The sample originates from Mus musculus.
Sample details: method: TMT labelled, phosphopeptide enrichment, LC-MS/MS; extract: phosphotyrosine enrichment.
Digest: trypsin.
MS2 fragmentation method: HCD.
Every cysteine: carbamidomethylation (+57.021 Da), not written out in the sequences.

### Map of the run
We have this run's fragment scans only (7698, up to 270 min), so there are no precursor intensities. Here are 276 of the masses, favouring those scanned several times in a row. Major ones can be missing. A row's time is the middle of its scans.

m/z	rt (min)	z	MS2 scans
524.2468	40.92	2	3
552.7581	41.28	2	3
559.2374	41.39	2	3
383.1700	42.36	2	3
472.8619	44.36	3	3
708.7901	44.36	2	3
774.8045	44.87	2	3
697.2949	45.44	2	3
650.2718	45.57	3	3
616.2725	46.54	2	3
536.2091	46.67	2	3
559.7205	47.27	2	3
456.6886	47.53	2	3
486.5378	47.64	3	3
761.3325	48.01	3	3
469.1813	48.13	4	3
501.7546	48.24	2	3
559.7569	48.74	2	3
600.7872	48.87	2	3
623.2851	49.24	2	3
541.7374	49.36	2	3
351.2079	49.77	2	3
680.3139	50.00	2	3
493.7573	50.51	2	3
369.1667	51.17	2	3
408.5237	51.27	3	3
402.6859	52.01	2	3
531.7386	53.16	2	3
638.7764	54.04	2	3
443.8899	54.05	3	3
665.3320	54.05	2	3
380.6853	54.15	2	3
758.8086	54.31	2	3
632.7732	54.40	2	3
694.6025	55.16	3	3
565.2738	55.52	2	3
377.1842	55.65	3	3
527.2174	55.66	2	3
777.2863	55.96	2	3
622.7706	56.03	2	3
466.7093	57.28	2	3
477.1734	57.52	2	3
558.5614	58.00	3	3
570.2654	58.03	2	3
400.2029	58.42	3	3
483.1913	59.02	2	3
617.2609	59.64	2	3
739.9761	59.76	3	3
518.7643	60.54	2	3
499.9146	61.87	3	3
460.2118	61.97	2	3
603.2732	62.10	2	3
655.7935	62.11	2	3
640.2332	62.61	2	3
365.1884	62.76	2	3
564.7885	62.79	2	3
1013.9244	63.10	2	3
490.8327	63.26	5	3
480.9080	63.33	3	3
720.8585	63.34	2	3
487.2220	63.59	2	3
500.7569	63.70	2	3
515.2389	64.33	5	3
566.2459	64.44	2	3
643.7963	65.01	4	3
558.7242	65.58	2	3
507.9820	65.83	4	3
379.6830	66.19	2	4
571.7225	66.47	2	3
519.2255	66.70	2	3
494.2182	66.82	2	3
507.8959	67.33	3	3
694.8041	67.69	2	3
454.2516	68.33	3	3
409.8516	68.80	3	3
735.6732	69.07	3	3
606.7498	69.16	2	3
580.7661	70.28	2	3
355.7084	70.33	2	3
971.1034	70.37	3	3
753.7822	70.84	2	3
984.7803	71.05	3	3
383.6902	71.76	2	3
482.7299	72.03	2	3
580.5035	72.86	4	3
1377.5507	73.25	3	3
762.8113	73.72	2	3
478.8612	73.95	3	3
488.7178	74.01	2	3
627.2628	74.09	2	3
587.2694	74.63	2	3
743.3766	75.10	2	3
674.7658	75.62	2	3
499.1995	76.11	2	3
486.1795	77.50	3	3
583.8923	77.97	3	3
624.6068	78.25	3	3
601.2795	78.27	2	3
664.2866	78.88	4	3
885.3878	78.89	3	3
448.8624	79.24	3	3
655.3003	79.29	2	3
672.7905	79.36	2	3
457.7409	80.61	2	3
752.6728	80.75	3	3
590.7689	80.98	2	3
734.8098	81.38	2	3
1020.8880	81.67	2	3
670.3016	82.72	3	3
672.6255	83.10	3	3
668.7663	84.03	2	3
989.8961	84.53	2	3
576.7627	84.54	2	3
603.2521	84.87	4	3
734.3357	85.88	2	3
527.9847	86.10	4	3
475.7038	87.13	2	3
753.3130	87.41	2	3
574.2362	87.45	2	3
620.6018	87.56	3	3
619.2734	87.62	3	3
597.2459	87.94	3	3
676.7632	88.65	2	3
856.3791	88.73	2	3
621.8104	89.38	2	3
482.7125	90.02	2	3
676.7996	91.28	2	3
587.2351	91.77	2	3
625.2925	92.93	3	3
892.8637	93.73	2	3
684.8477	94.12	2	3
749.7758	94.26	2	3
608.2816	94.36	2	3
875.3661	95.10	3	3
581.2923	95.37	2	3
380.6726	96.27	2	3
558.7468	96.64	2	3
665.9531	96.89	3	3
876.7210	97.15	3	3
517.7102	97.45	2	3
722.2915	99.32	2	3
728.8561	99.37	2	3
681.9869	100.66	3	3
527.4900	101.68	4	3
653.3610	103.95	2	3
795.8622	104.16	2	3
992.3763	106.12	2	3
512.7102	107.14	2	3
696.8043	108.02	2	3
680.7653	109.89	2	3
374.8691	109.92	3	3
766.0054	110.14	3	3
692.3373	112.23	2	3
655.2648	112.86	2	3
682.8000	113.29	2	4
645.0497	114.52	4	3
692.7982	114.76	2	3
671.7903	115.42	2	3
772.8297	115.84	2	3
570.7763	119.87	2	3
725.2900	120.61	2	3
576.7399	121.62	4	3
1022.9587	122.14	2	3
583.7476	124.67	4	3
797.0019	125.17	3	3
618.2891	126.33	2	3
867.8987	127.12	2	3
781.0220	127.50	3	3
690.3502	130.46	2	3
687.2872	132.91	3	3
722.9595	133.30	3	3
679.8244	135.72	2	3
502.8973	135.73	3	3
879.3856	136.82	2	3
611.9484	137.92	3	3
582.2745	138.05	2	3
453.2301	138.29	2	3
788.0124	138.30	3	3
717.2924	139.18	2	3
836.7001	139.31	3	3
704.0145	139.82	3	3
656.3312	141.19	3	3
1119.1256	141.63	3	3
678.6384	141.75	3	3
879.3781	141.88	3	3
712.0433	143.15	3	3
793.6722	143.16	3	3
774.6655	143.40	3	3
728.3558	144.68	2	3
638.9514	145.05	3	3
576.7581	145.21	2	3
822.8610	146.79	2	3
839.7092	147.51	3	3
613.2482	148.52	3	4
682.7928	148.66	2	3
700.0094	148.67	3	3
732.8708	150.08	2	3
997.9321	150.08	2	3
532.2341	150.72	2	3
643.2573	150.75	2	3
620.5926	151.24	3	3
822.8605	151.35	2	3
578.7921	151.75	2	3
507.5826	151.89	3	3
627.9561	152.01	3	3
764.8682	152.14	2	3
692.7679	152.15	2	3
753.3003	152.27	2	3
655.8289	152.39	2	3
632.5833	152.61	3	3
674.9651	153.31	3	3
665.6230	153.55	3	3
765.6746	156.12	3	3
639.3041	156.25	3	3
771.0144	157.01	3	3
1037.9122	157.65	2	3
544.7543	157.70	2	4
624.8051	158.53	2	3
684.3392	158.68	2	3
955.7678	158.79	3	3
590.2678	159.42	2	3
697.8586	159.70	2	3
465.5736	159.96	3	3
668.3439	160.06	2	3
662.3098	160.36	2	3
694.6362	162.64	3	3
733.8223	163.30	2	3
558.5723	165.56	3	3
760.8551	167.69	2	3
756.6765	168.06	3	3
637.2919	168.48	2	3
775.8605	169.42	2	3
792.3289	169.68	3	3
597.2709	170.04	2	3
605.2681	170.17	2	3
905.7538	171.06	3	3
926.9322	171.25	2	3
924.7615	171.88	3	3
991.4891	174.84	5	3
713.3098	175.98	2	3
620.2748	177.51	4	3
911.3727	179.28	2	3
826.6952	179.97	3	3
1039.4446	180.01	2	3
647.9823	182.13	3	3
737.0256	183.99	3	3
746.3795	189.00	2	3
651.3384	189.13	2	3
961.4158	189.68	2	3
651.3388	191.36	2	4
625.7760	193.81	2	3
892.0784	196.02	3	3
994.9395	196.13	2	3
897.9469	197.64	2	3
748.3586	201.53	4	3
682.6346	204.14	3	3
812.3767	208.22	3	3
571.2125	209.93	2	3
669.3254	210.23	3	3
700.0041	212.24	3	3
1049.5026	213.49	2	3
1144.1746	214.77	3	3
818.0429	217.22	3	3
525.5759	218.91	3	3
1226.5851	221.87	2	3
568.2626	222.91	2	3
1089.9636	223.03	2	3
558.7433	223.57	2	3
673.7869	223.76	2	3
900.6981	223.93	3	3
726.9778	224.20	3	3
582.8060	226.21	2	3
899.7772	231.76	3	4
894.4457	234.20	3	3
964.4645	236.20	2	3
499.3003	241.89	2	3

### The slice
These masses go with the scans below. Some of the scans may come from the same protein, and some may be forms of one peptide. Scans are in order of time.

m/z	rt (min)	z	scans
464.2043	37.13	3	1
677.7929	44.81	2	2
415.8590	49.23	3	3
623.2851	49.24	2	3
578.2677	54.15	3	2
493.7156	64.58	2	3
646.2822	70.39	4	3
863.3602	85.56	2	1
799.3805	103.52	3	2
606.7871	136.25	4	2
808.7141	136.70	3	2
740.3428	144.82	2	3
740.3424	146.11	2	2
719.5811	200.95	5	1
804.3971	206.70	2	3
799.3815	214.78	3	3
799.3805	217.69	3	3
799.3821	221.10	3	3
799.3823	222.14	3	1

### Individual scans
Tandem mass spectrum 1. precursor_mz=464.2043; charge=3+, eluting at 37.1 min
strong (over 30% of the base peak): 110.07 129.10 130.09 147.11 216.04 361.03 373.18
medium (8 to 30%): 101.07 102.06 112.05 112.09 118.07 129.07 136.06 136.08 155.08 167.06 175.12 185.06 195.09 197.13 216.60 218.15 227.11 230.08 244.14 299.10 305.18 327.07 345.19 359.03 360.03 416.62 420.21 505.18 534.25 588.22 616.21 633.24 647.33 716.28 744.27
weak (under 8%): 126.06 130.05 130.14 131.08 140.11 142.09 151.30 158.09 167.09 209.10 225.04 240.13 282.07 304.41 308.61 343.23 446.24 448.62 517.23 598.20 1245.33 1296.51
Marked peaks:
  147.11 y1 +K
  218.15 y2 +A
  305.18 y3 +S
  420.21 y4 +D
  534.25 y5 +N
  647.33 y6 +L
  244.14 b2 +SR
  373.18 b3 +E
  616.21 b4 +Y[Phospho]
  308.61 b4(2+)
  744.27 b5 +Q
  129.10 y1-H2O
  130.09 y1-NH3
  517.23 y5-NH3
  227.11 b2-NH3
  598.20 b4-H2O
  345.19 a3
  588.22 a4
  716.28 a5
  101.07 immonium Q
  102.06 immonium E
  112.09 immonium R-NH3
  136.08 immonium Y
  216.04 immonium Y(ph)
Best candidate: SREY[Phospho]QLNDSAK
Probability: 0.99

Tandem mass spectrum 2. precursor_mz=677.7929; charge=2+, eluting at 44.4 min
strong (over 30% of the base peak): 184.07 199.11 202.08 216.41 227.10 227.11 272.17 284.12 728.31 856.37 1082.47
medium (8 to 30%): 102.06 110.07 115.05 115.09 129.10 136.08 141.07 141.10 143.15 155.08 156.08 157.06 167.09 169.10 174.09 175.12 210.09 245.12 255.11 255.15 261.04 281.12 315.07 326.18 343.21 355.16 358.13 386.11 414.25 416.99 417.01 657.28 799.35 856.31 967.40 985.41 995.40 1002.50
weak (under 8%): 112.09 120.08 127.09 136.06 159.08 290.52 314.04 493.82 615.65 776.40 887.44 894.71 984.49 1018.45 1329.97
Marked peaks:
  175.12 y1 +R
  272.17 y2 +P
  343.21 y3 +A
  414.25 y4 +A
  657.28 y5 +Y[Phospho]
  728.31 y6 +A
  799.35 y7 +A
  856.37 y8 +G
  985.41 y9 +E
  1082.47 y10 +P
  115.05 b2 +GG
  202.08 b3 +S
  255.15 y2-NH3
  326.18 y3-NH3
  967.40 y9-H2O
  184.07 b3-H2O
  255.11 b4-H2O
  174.09 a3
  141.07 int(SA-H2O)
  141.10 int(AP-CO)
  159.08 int(SA)
  169.10 int(AP)
  199.11 int(PE-CO)
  227.10 int(PE)
  284.12 int(PEG)
  315.07 int(AY[Phospho])
  355.16 int(APEG)
  386.11 int(AAY[Phospho])
  102.06 immonium E
  112.09 immonium R-NH3
  136.08 immonium Y
Best candidate: GGSAPEGAAY[Phospho]AAPR
Probability: 0.99

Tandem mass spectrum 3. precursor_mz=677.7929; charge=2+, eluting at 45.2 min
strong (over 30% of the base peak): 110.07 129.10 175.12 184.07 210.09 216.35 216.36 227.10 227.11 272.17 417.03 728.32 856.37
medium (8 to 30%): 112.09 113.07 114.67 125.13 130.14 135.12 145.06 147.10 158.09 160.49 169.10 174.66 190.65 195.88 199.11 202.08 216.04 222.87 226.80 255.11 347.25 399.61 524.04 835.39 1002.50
Same precursor as scan 2. Recurring here: that scan's b3, y1, y2, y6 and y8.
Marked peaks:
  175.12 y1 +R
  272.17 y2 +P
  728.32 y6
  856.37 y8 +GA
  202.08 b3 +GGS
  158.09 y1-NH3
  184.07 b3-H2O
  255.11 b4-H2O
  112.09 immonium R-NH3
  216.04 immonium Y(ph)
Best candidate: GGSAPEGAAY[Phospho]AAPR
Probability: 0.90

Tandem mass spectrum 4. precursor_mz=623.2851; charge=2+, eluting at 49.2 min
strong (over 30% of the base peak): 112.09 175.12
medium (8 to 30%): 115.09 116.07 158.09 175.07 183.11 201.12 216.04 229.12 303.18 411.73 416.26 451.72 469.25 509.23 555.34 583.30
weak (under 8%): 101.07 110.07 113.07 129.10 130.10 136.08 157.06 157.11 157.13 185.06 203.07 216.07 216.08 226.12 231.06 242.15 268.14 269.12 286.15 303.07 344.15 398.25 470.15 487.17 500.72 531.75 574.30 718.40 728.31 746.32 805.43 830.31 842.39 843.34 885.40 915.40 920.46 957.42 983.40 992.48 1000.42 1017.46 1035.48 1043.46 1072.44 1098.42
Marked peaks:
  175.12 y1 +R
  303.18 y2 +Q
  416.26 y3 +L
  451.72 y6(2+) +SY[Phospho]R
  1017.46 y7 +D
  509.23 y7(2+)
  229.12 b2 +LD
  344.15 b3 +D
  830.31 b6 +SY[Phospho]R
  157.11 y1-H2O
  158.09 y1-NH3
  286.15 y2-NH3
  398.25 y3-H2O
  555.34 y4-NH3
  885.40 y6-NH3
  1000.42 y7-NH3
  500.72 y7-NH3(2+)
  201.12 a2
  574.30 prec-H3PO4(2+)
  175.07 int(DS-CO)
  185.06 int(DS-H2O)
  203.07 int(DS)
  231.06 int(DD)
  242.15 int(LQ)
  487.17 int(SY[Phospho]R)
  101.07 immonium Q
  112.09 immonium R-NH3
  136.08 immonium Y
  216.04 immonium Y(ph)
Best candidate: LDDSY[Phospho]RLQR
Probability: 0.90
Close rivals: LDDS[Phospho]YRLQR (0.05)
These differ only in where the modification sits.

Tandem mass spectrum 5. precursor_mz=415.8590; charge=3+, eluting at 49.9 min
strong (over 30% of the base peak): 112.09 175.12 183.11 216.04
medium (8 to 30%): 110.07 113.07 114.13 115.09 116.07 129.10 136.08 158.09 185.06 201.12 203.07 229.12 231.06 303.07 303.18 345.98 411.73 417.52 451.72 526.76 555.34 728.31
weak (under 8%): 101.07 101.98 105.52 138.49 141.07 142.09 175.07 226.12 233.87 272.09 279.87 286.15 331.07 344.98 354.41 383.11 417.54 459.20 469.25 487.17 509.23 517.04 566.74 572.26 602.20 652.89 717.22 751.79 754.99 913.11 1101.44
The same neutral mass as scan 4, in a different charge state. Recurring here: that scan's b2, y1, y2, y6(2+) and y7(2+).
Marked peaks:
  175.12 y1 +R
  303.18 y2 +Q
  451.72 y6(2+)
  509.23 y7(2+) +D
  566.74 y8(2+) +D
  229.12 b2 +LD
  158.09 y1-NH3
  286.15 y2-NH3
  555.34 y4-NH3
  201.12 a2
  487.17 int(SY[Phospho]R)
  602.20 int(DSY[Phospho]R)
  101.07 immonium Q
  112.09 immonium R-NH3
  136.08 immonium Y
  216.04 immonium Y(ph)
Best candidate: LDDSY[Phospho]RLQR
Probability: 0.98

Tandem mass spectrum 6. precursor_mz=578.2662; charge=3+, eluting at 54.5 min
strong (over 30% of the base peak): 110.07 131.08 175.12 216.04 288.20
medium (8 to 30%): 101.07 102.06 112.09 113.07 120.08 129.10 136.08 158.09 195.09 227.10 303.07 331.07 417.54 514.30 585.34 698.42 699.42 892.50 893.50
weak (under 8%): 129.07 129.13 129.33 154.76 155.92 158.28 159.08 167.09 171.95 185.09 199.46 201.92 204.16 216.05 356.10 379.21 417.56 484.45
Marked peaks:
  175.12 y1 +R
  288.20 y2 +L
  514.30 y4 +PE
  585.34 y5 +A
  698.42 y6 +L
  892.50 y8 +GH
  159.08 b2 +AS
  158.09 y1-NH3
  131.08 a2
  167.09 int(HG-CO)
  195.09 int(HG)
  227.10 int(PE)
  303.07 int(SY[Phospho]-CO)
  331.07 int(SY[Phospho])
  379.21 int(GHLA)
  101.07 immonium Q
  102.06 immonium E
  110.07 immonium H
  112.09 immonium R-NH3
  136.08 immonium Y
  216.04 immonium Y(ph)
  893.50 y8 isotope
Best candidate: ASY[Phospho]SSQHGHLAPELR
Probability: 0.60
Close rivals: ASYS[Phospho]SQHGHLAPELR (0.20); ASYSS[Phospho]QHGHLAPELR (0.15)
These differ only in where the modification sits.

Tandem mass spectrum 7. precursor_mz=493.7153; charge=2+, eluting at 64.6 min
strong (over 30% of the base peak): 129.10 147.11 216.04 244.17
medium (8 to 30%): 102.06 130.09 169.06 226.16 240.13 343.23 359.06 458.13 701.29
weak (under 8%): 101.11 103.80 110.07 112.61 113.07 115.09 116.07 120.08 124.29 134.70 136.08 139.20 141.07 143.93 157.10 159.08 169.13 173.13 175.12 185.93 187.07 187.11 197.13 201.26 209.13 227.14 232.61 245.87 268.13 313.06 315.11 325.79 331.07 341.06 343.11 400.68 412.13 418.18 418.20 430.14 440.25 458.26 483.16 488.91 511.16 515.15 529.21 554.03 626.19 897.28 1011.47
Marked peaks:
  147.11 y1 +K
  244.17 y2 +P
  343.23 y3 +V
  458.26 y4 +D
  701.29 y5 +Y[Phospho]
  400.68 y6(2+) +V
  187.07 b2 +EG
  129.10 y1-H2O
  130.09 y1-NH3
  226.16 y2-H2O
  227.14 y2-NH3
  440.25 y4-H2O
  169.06 b2-H2O
  268.13 b3-H2O
  511.16 b4-H2O
  626.19 b5-H2O
  102.06 a1
  159.08 a2
  157.10 int(GV)
  169.13 int(VP-CO)
  197.13 int(VP)
  315.11 int(VY[Phospho]-CO)
  331.07 int(Y[Phospho]D-CO)
  343.11 int(VY[Phospho])
  359.06 int(Y[Phospho]D)
  458.13 int(VY[Phospho]D)
  515.15 int(GVY[Phospho]D)
  101.11 immonium K
  136.08 immonium Y
  216.04 immonium Y(ph)
Best candidate: EGVY[Phospho]DVPK
Probability: 0.99

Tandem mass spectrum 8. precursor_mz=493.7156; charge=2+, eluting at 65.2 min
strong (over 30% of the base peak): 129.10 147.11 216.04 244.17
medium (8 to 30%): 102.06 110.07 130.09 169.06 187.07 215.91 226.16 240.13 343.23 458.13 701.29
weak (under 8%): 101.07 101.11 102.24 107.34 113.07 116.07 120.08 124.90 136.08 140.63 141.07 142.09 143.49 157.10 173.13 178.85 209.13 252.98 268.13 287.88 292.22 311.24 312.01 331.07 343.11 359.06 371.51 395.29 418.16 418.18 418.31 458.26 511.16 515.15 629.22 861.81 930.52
Same precursor as scan 7. The peaks in common include that scan's b2, y1, y2, y3, y4 and y5.
Marked peaks:
  147.11 y1 +K
  244.17 y2 +P
  343.23 y3 +V
  458.26 y4 +D
  701.29 y5 +Y[Phospho]
  187.07 b2 +EG
  129.10 y1-H2O
  130.09 y1-NH3
  226.16 y2-H2O
  169.06 b2-H2O
  268.13 b3-H2O
  511.16 b4-H2O
  102.06 a1
  157.10 int(GV)
  331.07 int(Y[Phospho]D-CO)
  343.11 int(VY[Phospho])
  359.06 int(Y[Phospho]D)
  458.13 int(VY[Phospho]D)
  515.15 int(GVY[Phospho]D)
  101.11 immonium K
  136.08 immonium Y
  216.04 immonium Y(ph)
Best candidate: EGVY[Phospho]DVPK
Probability: 0.99

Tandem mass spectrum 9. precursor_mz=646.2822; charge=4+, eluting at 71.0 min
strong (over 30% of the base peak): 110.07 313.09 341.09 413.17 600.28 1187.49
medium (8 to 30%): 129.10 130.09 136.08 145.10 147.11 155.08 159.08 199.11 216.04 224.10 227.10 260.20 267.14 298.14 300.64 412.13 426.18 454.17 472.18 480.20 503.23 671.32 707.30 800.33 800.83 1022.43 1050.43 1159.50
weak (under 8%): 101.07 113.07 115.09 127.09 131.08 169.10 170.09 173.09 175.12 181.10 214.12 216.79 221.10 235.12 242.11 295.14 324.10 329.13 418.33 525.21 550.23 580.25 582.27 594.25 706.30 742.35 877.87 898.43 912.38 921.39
Marked peaks:
  147.11 y1 +K
  260.20 y2 +L
  503.23 y3 +Y[Phospho]
  600.28 y4 +P
  300.64 y4(2+)
  671.32 y5 +A
  742.35 y6 +A
  324.10 b2 +YC
  480.20 b3 +R
  706.30 b5 +PE
  921.39 b7 +SQ
  1050.43 b8 +E
  1187.49 b9 +H
  594.25 b9(2+)
  707.30 b11(2+) +PE
  800.33 b13(2+) +AD
  129.10 y1-H2O
  130.09 y1-NH3
  582.27 y4-H2O
  1022.43 a8
  1159.50 a9
  127.09 int(PG-CO)
  131.08 int(SA-CO)
  155.08 int(PG)
  159.08 int(SA)
  169.10 int(AP)
  199.11 int(PE-CO)
  224.10 int(PGS-H2O)
  227.10 int(PE)
  235.12 int(HP)
  242.11 int(PGS)
  298.14 int(PEA)
  313.09 int(PY[Phospho]-CO)
  341.09 int(PY[Phospho])
  412.13 int(APY[Phospho])
  413.17 int(PEAD)
  454.17 int(PY[Phospho]L)
  525.21 int(APY[Phospho]L)
  101.07 immonium Q
  110.07 immonium H
  136.08 immonium Y
  216.04 immonium Y(ph)
  800.83 b13(2+) isotope
Best candidate: YCRPESQEHPEADPGSAAPY[Phospho]LK
Probability: 0.99

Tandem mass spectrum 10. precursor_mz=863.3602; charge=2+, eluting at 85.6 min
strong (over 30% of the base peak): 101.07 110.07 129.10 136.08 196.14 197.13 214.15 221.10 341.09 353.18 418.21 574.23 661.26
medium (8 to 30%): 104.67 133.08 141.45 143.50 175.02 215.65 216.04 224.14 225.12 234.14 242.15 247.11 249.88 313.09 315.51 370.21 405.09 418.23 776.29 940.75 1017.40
Marked peaks:
  234.14 y2 +SK
  574.23 y4 +PY[Phospho]
  661.26 y5 +S
  776.29 y6 +D
  242.15 b2 +QL
  370.21 b3 +Q
  129.10 y1-H2O
  224.14 b2-H2O
  225.12 b2-NH3
  353.18 b3-NH3
  101.07 a1
  214.15 a2
  313.09 int(PY[Phospho]-CO)
  341.09 int(PY[Phospho])
  136.08 immonium Y
  216.04 immonium Y(ph)
Best candidate: QLQYCASVDSPY[Phospho]SK
Probability: 0.90

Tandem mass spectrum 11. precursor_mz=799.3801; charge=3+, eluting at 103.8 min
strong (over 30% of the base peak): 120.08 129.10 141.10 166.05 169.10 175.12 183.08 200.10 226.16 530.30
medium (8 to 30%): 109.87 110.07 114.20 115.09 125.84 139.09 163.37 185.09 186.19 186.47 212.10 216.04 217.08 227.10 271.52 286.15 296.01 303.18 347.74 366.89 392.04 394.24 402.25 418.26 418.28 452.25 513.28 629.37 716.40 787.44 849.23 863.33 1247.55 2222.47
Marked peaks:
  175.12 y1 +R
  303.18 y2 +Q
  402.25 y3 +V
  530.30 y4 +Q
  629.37 y5 +V
  716.40 y6 +S
  787.44 y7 +A
  200.10 b2 +AQ
  286.15 y2-NH3
  513.28 y4-NH3
  183.08 b2-NH3
  394.24 int(PAPK)
  452.25 int(PKPE)
  120.08 immonium F
  216.04 immonium Y(ph)
Best candidate: AQPAPKPEPSFSEY[Phospho]ASVQVQR
Probability: 0.45
Close rivals: AQPAPKPEPSFS[Phospho]EYASVQVQR (0.30); AQPAPKPEPS[Phospho]FSEYASVQVQR (0.15)
These differ only in where the modification sits.

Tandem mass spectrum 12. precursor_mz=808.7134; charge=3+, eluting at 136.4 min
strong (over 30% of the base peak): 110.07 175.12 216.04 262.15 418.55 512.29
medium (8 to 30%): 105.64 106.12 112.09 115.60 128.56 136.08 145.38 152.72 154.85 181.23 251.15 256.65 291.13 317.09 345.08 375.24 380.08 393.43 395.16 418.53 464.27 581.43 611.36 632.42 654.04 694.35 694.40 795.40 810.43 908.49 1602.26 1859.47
Marked peaks:
  175.12 y1 +R
  262.15 y2 +S
  375.24 y3 +L
  512.29 y4 +H
  256.65 y4(2+)
  611.36 y5 +V
  694.35 b6
  795.40 b7 +T
  908.49 b8 +L
  694.40 y6-CH4SO
  251.15 int(HL)
  317.09 int(TY[Phospho]-CO)
  345.08 int(TY[Phospho])
  110.07 immonium H
  112.09 immonium R-NH3
  136.08 immonium Y
  216.04 immonium Y(ph)
Best candidate: VPRPEDTLTY[Phospho]ADLDM[Oxidation]VHLSR
Probability: 0.65
Close rivals: VPRPEDTLT[Phospho]YADLDM[Oxidation]VHLSR (0.20)
These differ only in where the modification sits.

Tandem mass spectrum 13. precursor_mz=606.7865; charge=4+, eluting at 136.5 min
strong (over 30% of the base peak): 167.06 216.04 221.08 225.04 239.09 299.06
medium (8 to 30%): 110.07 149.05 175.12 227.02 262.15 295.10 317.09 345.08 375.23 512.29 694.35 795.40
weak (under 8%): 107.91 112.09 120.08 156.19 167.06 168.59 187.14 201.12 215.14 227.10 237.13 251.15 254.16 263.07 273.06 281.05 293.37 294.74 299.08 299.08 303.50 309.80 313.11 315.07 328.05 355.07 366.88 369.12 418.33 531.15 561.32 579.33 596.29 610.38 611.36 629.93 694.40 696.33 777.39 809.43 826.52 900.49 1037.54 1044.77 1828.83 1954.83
Marked peaks:
  175.12 y1 +R
  262.15 y2 +S
  375.23 y3 +L
  512.29 y4 +H
  611.36 y5 +V
  579.33 b5
  694.35 b6 +D
  795.40 b7 +T
  694.40 y6-CH4SO
  809.43 y7-CH4SO
  1037.54 y9-CH4SO
  561.32 b5-H2O
  777.39 b7-H2O
  110.07 immonium H
  112.09 immonium R-NH3
  216.04 immonium Y(ph)
Best candidate: VPRPEDTLTY[Phospho]ADLDM[Oxidation]VHLSR
Probability: 0.70
Close rivals: VPRPEDTLT[Phospho]YADLDM[Oxidation]VHLSR (0.15)
These differ only in where the modification sits.

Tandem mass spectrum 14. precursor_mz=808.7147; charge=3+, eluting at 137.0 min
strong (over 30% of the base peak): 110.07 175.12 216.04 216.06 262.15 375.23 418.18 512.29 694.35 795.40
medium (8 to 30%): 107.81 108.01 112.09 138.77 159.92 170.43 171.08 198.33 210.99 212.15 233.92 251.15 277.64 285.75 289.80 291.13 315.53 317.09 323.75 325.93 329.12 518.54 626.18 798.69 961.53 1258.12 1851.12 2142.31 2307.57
Marked peaks:
  175.12 y1 +R
  262.15 y2 +S
  375.23 y3 +L
  512.29 y4 +H
  694.35 b6
  795.40 b7 +T
  110.07 immonium H
  112.09 immonium R-NH3
  216.04 immonium Y(ph)
Best candidate: VPRPEDTLTY[Phospho]ADLDM[Oxidation]VHLSR
Probability: 0.60
Close rivals: VPRPEDTLT[Phospho]YADLDM[Oxidation]VHLSR (0.25)
These differ only in where the modification sits.

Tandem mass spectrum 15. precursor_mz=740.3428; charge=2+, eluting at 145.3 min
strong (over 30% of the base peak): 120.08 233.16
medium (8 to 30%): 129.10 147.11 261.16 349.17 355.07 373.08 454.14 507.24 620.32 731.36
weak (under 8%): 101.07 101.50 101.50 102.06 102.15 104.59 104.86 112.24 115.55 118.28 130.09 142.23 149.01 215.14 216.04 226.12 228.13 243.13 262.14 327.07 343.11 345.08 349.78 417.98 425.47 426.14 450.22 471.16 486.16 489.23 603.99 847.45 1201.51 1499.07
Marked peaks:
  147.11 y1 +K
  262.14 y2 +D
  349.17 y3 +S
  450.22 y4 +T
  507.24 y5 +G
  620.32 y6 +L
  847.45 y8 +VQ
  261.16 b2 +FL
  129.10 y1-H2O
  130.09 y1-NH3
  489.23 y5-H2O
  731.36 y7-NH3
  1201.51 b10-NH3
  233.16 a2
  215.14 int(LE-CO)
  228.13 int(VQ)
  243.13 int(LE)
  343.11 int(Y[Phospho]V)
  345.08 int(EY[Phospho]-CO)
  355.07 int(EY[Phospho]-H2O)
  373.08 int(EY[Phospho])
  471.16 int(Y[Phospho]VQ)
  486.16 int(LEY[Phospho])
  101.07 immonium Q
  102.06 immonium E
  120.08 immonium F
  216.04 immonium Y(ph)
Best candidate: FLEY[Phospho]VQLGTSDK
Probability: 0.99

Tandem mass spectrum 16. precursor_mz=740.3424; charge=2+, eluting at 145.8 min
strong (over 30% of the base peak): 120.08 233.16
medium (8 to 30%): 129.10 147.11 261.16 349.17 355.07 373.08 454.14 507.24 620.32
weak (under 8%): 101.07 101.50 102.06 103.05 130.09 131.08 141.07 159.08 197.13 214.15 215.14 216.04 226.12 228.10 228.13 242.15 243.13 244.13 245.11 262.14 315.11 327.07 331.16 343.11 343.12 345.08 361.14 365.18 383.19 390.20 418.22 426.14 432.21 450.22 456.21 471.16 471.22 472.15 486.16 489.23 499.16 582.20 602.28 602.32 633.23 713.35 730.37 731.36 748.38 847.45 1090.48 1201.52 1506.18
The same precursor as scan 15. Recurring here: scan 15's b2, y1, y2, y3, y4, y5, y6 and y8.
Marked peaks:
  147.11 y1 +K
  262.14 y2 +D
  349.17 y3 +S
  450.22 y4 +T
  507.24 y5 +G
  620.32 y6 +L
  748.38 y7 +Q
  847.45 y8 +V
  1090.48 y9 +Y[Phospho]
  261.16 b2 +FL
  390.20 b3 +E
  633.23 b4 +Y[Phospho]
  129.10 y1-H2O
  130.09 y1-NH3
  244.13 y2-H2O
  245.11 y2-NH3
  331.16 y3-H2O
  432.21 y4-H2O
  489.23 y5-H2O
  602.32 y6-H2O
  730.37 y7-H2O
  731.36 y7-NH3
  1201.52 b10-NH3
  233.16 a2
  131.08 int(GT-CO)
  141.07 int(GT-H2O)
  159.08 int(GT)
  214.15 int(QL-CO)
  215.14 int(LE-CO)
  228.13 int(VQ)
  242.15 int(QL)
  243.13 int(LE)
  315.11 int(Y[Phospho]V-CO)
  343.11 int(Y[Phospho]V)
  345.08 int(EY[Phospho]-CO)
  355.07 int(EY[Phospho]-H2O)
  361.14 int(GTSD)
  373.08 int(EY[Phospho])
  454.14 int(EY[Phospho]V-H2O)
  471.16 int(Y[Phospho]VQ)
  472.15 int(EY[Phospho]V)
  486.16 int(LEY[Phospho])
  101.07 immonium Q
  102.06 immonium E
  120.08 immonium F
  216.04 immonium Y(ph)
Best candidate: FLEY[Phospho]VQLGTSDK
Probability: 0.99

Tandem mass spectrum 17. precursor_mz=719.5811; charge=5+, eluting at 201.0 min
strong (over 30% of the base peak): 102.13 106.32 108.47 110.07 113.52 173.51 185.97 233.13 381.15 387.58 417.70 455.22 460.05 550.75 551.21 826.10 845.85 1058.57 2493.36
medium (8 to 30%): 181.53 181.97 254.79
Marked peaks: nothing assigned
Best candidate: unidentified

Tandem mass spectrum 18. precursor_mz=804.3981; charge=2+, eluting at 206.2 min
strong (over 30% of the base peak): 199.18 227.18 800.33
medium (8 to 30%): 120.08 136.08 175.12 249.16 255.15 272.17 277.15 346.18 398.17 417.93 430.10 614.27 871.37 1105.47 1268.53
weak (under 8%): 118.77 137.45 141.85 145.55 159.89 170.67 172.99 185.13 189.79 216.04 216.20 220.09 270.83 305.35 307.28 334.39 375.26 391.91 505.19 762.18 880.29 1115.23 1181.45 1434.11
Marked peaks:
  175.12 y1 +R
  272.17 y2 +P
  614.27 y4 +Y[Phospho]V
  800.33 y6 +GE
  871.37 y7 +A
  1105.47 y9 +SF
  1268.53 y10 +Y
  227.18 b2 +LL
  255.15 y2-NH3
  199.18 a2
  249.16 int(IY-CO)
  277.15 int(IY)
  398.17 int(YSF)
  430.10 int(GEY[Phospho])
  120.08 immonium F
  136.08 immonium Y
  216.04 immonium Y(ph)
Best candidate: LLIYSFAGEY[Phospho]VPR
Probability: 0.99

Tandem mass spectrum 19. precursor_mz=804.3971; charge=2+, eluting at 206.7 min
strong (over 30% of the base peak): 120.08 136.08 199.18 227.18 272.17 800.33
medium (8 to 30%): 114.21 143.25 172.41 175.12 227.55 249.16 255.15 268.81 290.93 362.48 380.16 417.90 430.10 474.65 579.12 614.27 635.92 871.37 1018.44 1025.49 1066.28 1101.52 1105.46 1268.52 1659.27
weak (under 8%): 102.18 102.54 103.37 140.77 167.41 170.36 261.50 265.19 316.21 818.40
The same precursor as scan 18. The peaks in common include that scan's b2, y1, y2, y4, y6, y7 and y9.
Marked peaks:
  175.12 y1 +R
  272.17 y2 +P
  614.27 y4 +Y[Phospho]V
  800.33 y6 +GE
  871.37 y7 +A
  1018.44 y8 +F
  1105.46 y9 +S
  227.18 b2 +LL
  255.15 y2-NH3
  199.18 a2
  430.10 int(GEY[Phospho])
  120.08 immonium F
  136.08 immonium Y
Best candidate: LLIYSFAGEY[Phospho]VPR
Probability: 0.99

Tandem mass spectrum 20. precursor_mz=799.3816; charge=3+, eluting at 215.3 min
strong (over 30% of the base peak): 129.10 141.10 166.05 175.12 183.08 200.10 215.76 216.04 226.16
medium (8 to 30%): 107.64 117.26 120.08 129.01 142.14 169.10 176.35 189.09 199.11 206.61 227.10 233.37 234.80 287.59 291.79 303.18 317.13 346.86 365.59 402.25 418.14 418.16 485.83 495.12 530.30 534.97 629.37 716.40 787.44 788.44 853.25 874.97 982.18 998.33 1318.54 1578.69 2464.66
Marked peaks:
  175.12 y1 +R
  303.18 y2 +Q
  402.25 y3 +V
  530.30 y4 +Q
  629.37 y5 +V
  716.40 y6 +S
  787.44 y7 +A
  200.10 b2 +AQ
  183.08 b2-NH3
  120.08 immonium F
  216.04 immonium Y(ph)
Best candidate: AQPAPKPEPSFSEY[Phospho]ASVQVQR
Probability: 0.50
Close rivals: AQPAPKPEPSFS[Phospho]EYASVQVQR (0.25); AQPAPKPEPS[Phospho]FSEYASVQVQR (0.10)
These differ only in where the modification sits.

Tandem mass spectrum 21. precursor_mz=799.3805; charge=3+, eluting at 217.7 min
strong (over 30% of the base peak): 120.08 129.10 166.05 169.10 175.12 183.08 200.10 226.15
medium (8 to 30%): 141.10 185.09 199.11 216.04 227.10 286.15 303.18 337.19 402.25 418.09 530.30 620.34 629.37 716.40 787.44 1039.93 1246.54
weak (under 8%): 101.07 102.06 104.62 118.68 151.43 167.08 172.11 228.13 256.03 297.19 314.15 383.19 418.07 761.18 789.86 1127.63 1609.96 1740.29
Marked peaks:
  175.12 y1 +R
  303.18 y2 +Q
  402.25 y3 +V
  530.30 y4 +Q
  629.37 y5 +V
  716.40 y6 +S
  787.44 y7 +A
  1246.54 y10 +SEY[Phospho]
  200.10 b2 +AQ
  286.15 y2-NH3
  183.08 b2-NH3
  337.19 b7-NH3(2+)
  172.11 a2
  141.10 int(PA-CO)
  167.08 int(PS-H2O)
  169.10 int(PA)
  185.09 int(PS)
  199.11 int(PE-CO)
  226.15 int(PK)
  227.10 int(PE)
  228.13 int(VQ)
  297.19 int(APK)
  620.34 int(PAPKPE)
  101.07 immonium Q
  102.06 immonium E
  120.08 immonium F
  216.04 immonium Y(ph)
Best candidate: AQPAPKPEPSFSEY[Phospho]ASVQVQR
Probability: 0.75
Close rivals: AQPAPKPEPSFS[Phospho]EYASVQVQR (0.10)
These differ only in where the modification sits.

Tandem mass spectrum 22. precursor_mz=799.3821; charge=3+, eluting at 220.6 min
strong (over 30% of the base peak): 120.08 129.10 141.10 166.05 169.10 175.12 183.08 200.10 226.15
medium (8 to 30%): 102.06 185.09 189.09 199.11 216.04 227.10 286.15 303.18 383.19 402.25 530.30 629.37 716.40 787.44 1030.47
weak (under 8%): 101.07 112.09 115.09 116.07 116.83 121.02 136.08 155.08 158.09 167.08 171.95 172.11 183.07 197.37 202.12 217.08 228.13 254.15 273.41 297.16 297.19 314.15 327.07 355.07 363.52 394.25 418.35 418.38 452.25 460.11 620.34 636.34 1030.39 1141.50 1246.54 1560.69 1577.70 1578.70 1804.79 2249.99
Marked peaks:
  175.12 y1 +R
  303.18 y2 +Q
  402.25 y3 +V
  530.30 y4 +Q
  629.37 y5 +V
  716.40 y6 +S
  787.44 y7 +A
  1030.47 y8 +Y[Phospho]
  1246.54 y10 +SE
  1577.70 y13 +PSF
  200.10 b2 +AQ
  297.16 b3 +P
  158.09 y1-NH3
  286.15 y2-NH3
  1141.50 y9-H2O
  183.08 b2-NH3
  172.11 a2
  141.10 int(PA-CO)
  167.08 int(PS-H2O)
  169.10 int(PA)
  185.09 int(PS)
  189.09 int(SE-CO)
  199.11 int(PE-CO)
  217.08 int(SE)
  226.15 int(PK)
  227.10 int(PE)
  228.13 int(VQ)
  297.19 int(APK)
  394.25 int(PAPK)
  452.25 int(PKPE)
  460.11 int(SEY[Phospho])
  620.34 int(PAPKPE)
  636.34 int(PKPEPS)
  101.07 immonium Q
  102.06 immonium E
  112.09 immonium R-NH3
  120.08 immonium F
  136.08 immonium Y
  216.04 immonium Y(ph)
  1578.70 y13 isotope
Best candidate: AQPAPKPEPSFSEY[Phospho]ASVQVQR
Probability: 0.99

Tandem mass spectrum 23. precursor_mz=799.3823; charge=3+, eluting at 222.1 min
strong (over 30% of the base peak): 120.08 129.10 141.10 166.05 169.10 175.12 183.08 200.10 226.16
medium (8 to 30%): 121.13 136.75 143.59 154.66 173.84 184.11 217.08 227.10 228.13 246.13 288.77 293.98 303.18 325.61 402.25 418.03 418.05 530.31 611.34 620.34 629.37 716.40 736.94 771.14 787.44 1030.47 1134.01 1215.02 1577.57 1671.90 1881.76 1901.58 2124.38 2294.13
Same precursor as scan 22, but 2 min later. The peaks in common include scan 22's y1, y2, y3, y4, y5, y6, y7 and y8.
Marked peaks:
  175.12 y1 +R
  303.18 y2 +Q
  402.25 y3 +V
  530.31 y4 +Q
  629.37 y5 +V
  716.40 y6 +S
  787.44 y7 +A
  1030.47 y8 +Y[Phospho]
  200.10 b2 +AQ
  183.08 b2-NH3
  620.34 int(PAPKPE)
  120.08 immonium F
Best candidate: AQPAPKPEPSFSEY[Phospho]ASVQVQR
Probability: 0.90

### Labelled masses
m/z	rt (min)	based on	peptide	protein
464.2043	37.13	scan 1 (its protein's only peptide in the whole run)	SREY[Phospho]QLNDSAK	Gnao1 (rests on one peptide)
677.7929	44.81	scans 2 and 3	GGSAPEGAAY[Phospho]AAPR	Ctnnd2
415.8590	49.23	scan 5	LDDSY[Phospho]RLQR	Sptan1
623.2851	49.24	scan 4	LDDSY[Phospho]RLQR (site uncertain)	Sptan1
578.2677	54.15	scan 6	ASY[Phospho]SSQHGHLAPELR (site uncertain)	Ctnnd2
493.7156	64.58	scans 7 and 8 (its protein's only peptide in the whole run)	EGVY[Phospho]DVPK	Dab1 (rests on one peptide)
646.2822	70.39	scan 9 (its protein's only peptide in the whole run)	YCRPESQEHPEADPGSAAPY[Phospho]LK	Stat3 (rests on one peptide)
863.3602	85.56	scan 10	QLQYCASVDSPY[Phospho]SK	Ctnnd2
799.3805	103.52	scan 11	AQPAPKPEPSFSEY[Phospho]ASVQVQR (site uncertain)	Sirpa
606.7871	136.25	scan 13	VPRPEDTLTY[Phospho]ADLDM[Oxidation]VHLSR (site uncertain)	Sirpa
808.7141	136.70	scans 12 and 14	VPRPEDTLTY[Phospho]ADLDM[Oxidation]VHLSR (site uncertain)	Sirpa
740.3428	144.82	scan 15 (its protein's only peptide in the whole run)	FLEY[Phospho]VQLGTSDK	Shank1 (rests on one peptide)
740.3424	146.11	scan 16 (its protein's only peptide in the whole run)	FLEY[Phospho]VQLGTSDK	Shank1 (rests on one peptide)
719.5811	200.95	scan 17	unlabelled	-
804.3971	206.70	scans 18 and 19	LLIYSFAGEY[Phospho]VPR	Sirpa
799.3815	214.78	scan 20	AQPAPKPEPSFSEY[Phospho]ASVQVQR (site uncertain)	Sirpa
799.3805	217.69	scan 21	AQPAPKPEPSFSEY[Phospho]ASVQVQR (site uncertain)	Sirpa
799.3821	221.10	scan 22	AQPAPKPEPSFSEY[Phospho]ASVQVQR	Sirpa
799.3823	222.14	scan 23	AQPAPKPEPSFSEY[Phospho]ASVQVQR	Sirpa

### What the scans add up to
- Scans 2, 3, 6 and 10: 3 peptides of Catenin delta-2 (Ctnnd2, O35927). These scans cover residues 280-293, 394-408 and 502-515 of its 1247 residues.
- Scans 11, 12, 13, 14, 18, 19, 20, 21, 22 and 23: 3 peptides of Tyrosine-protein phosphatase non-receptor type substrate 1 (Sirpa, P97797). These scans cover residues 77-89 and 472-512 of its 513 residues.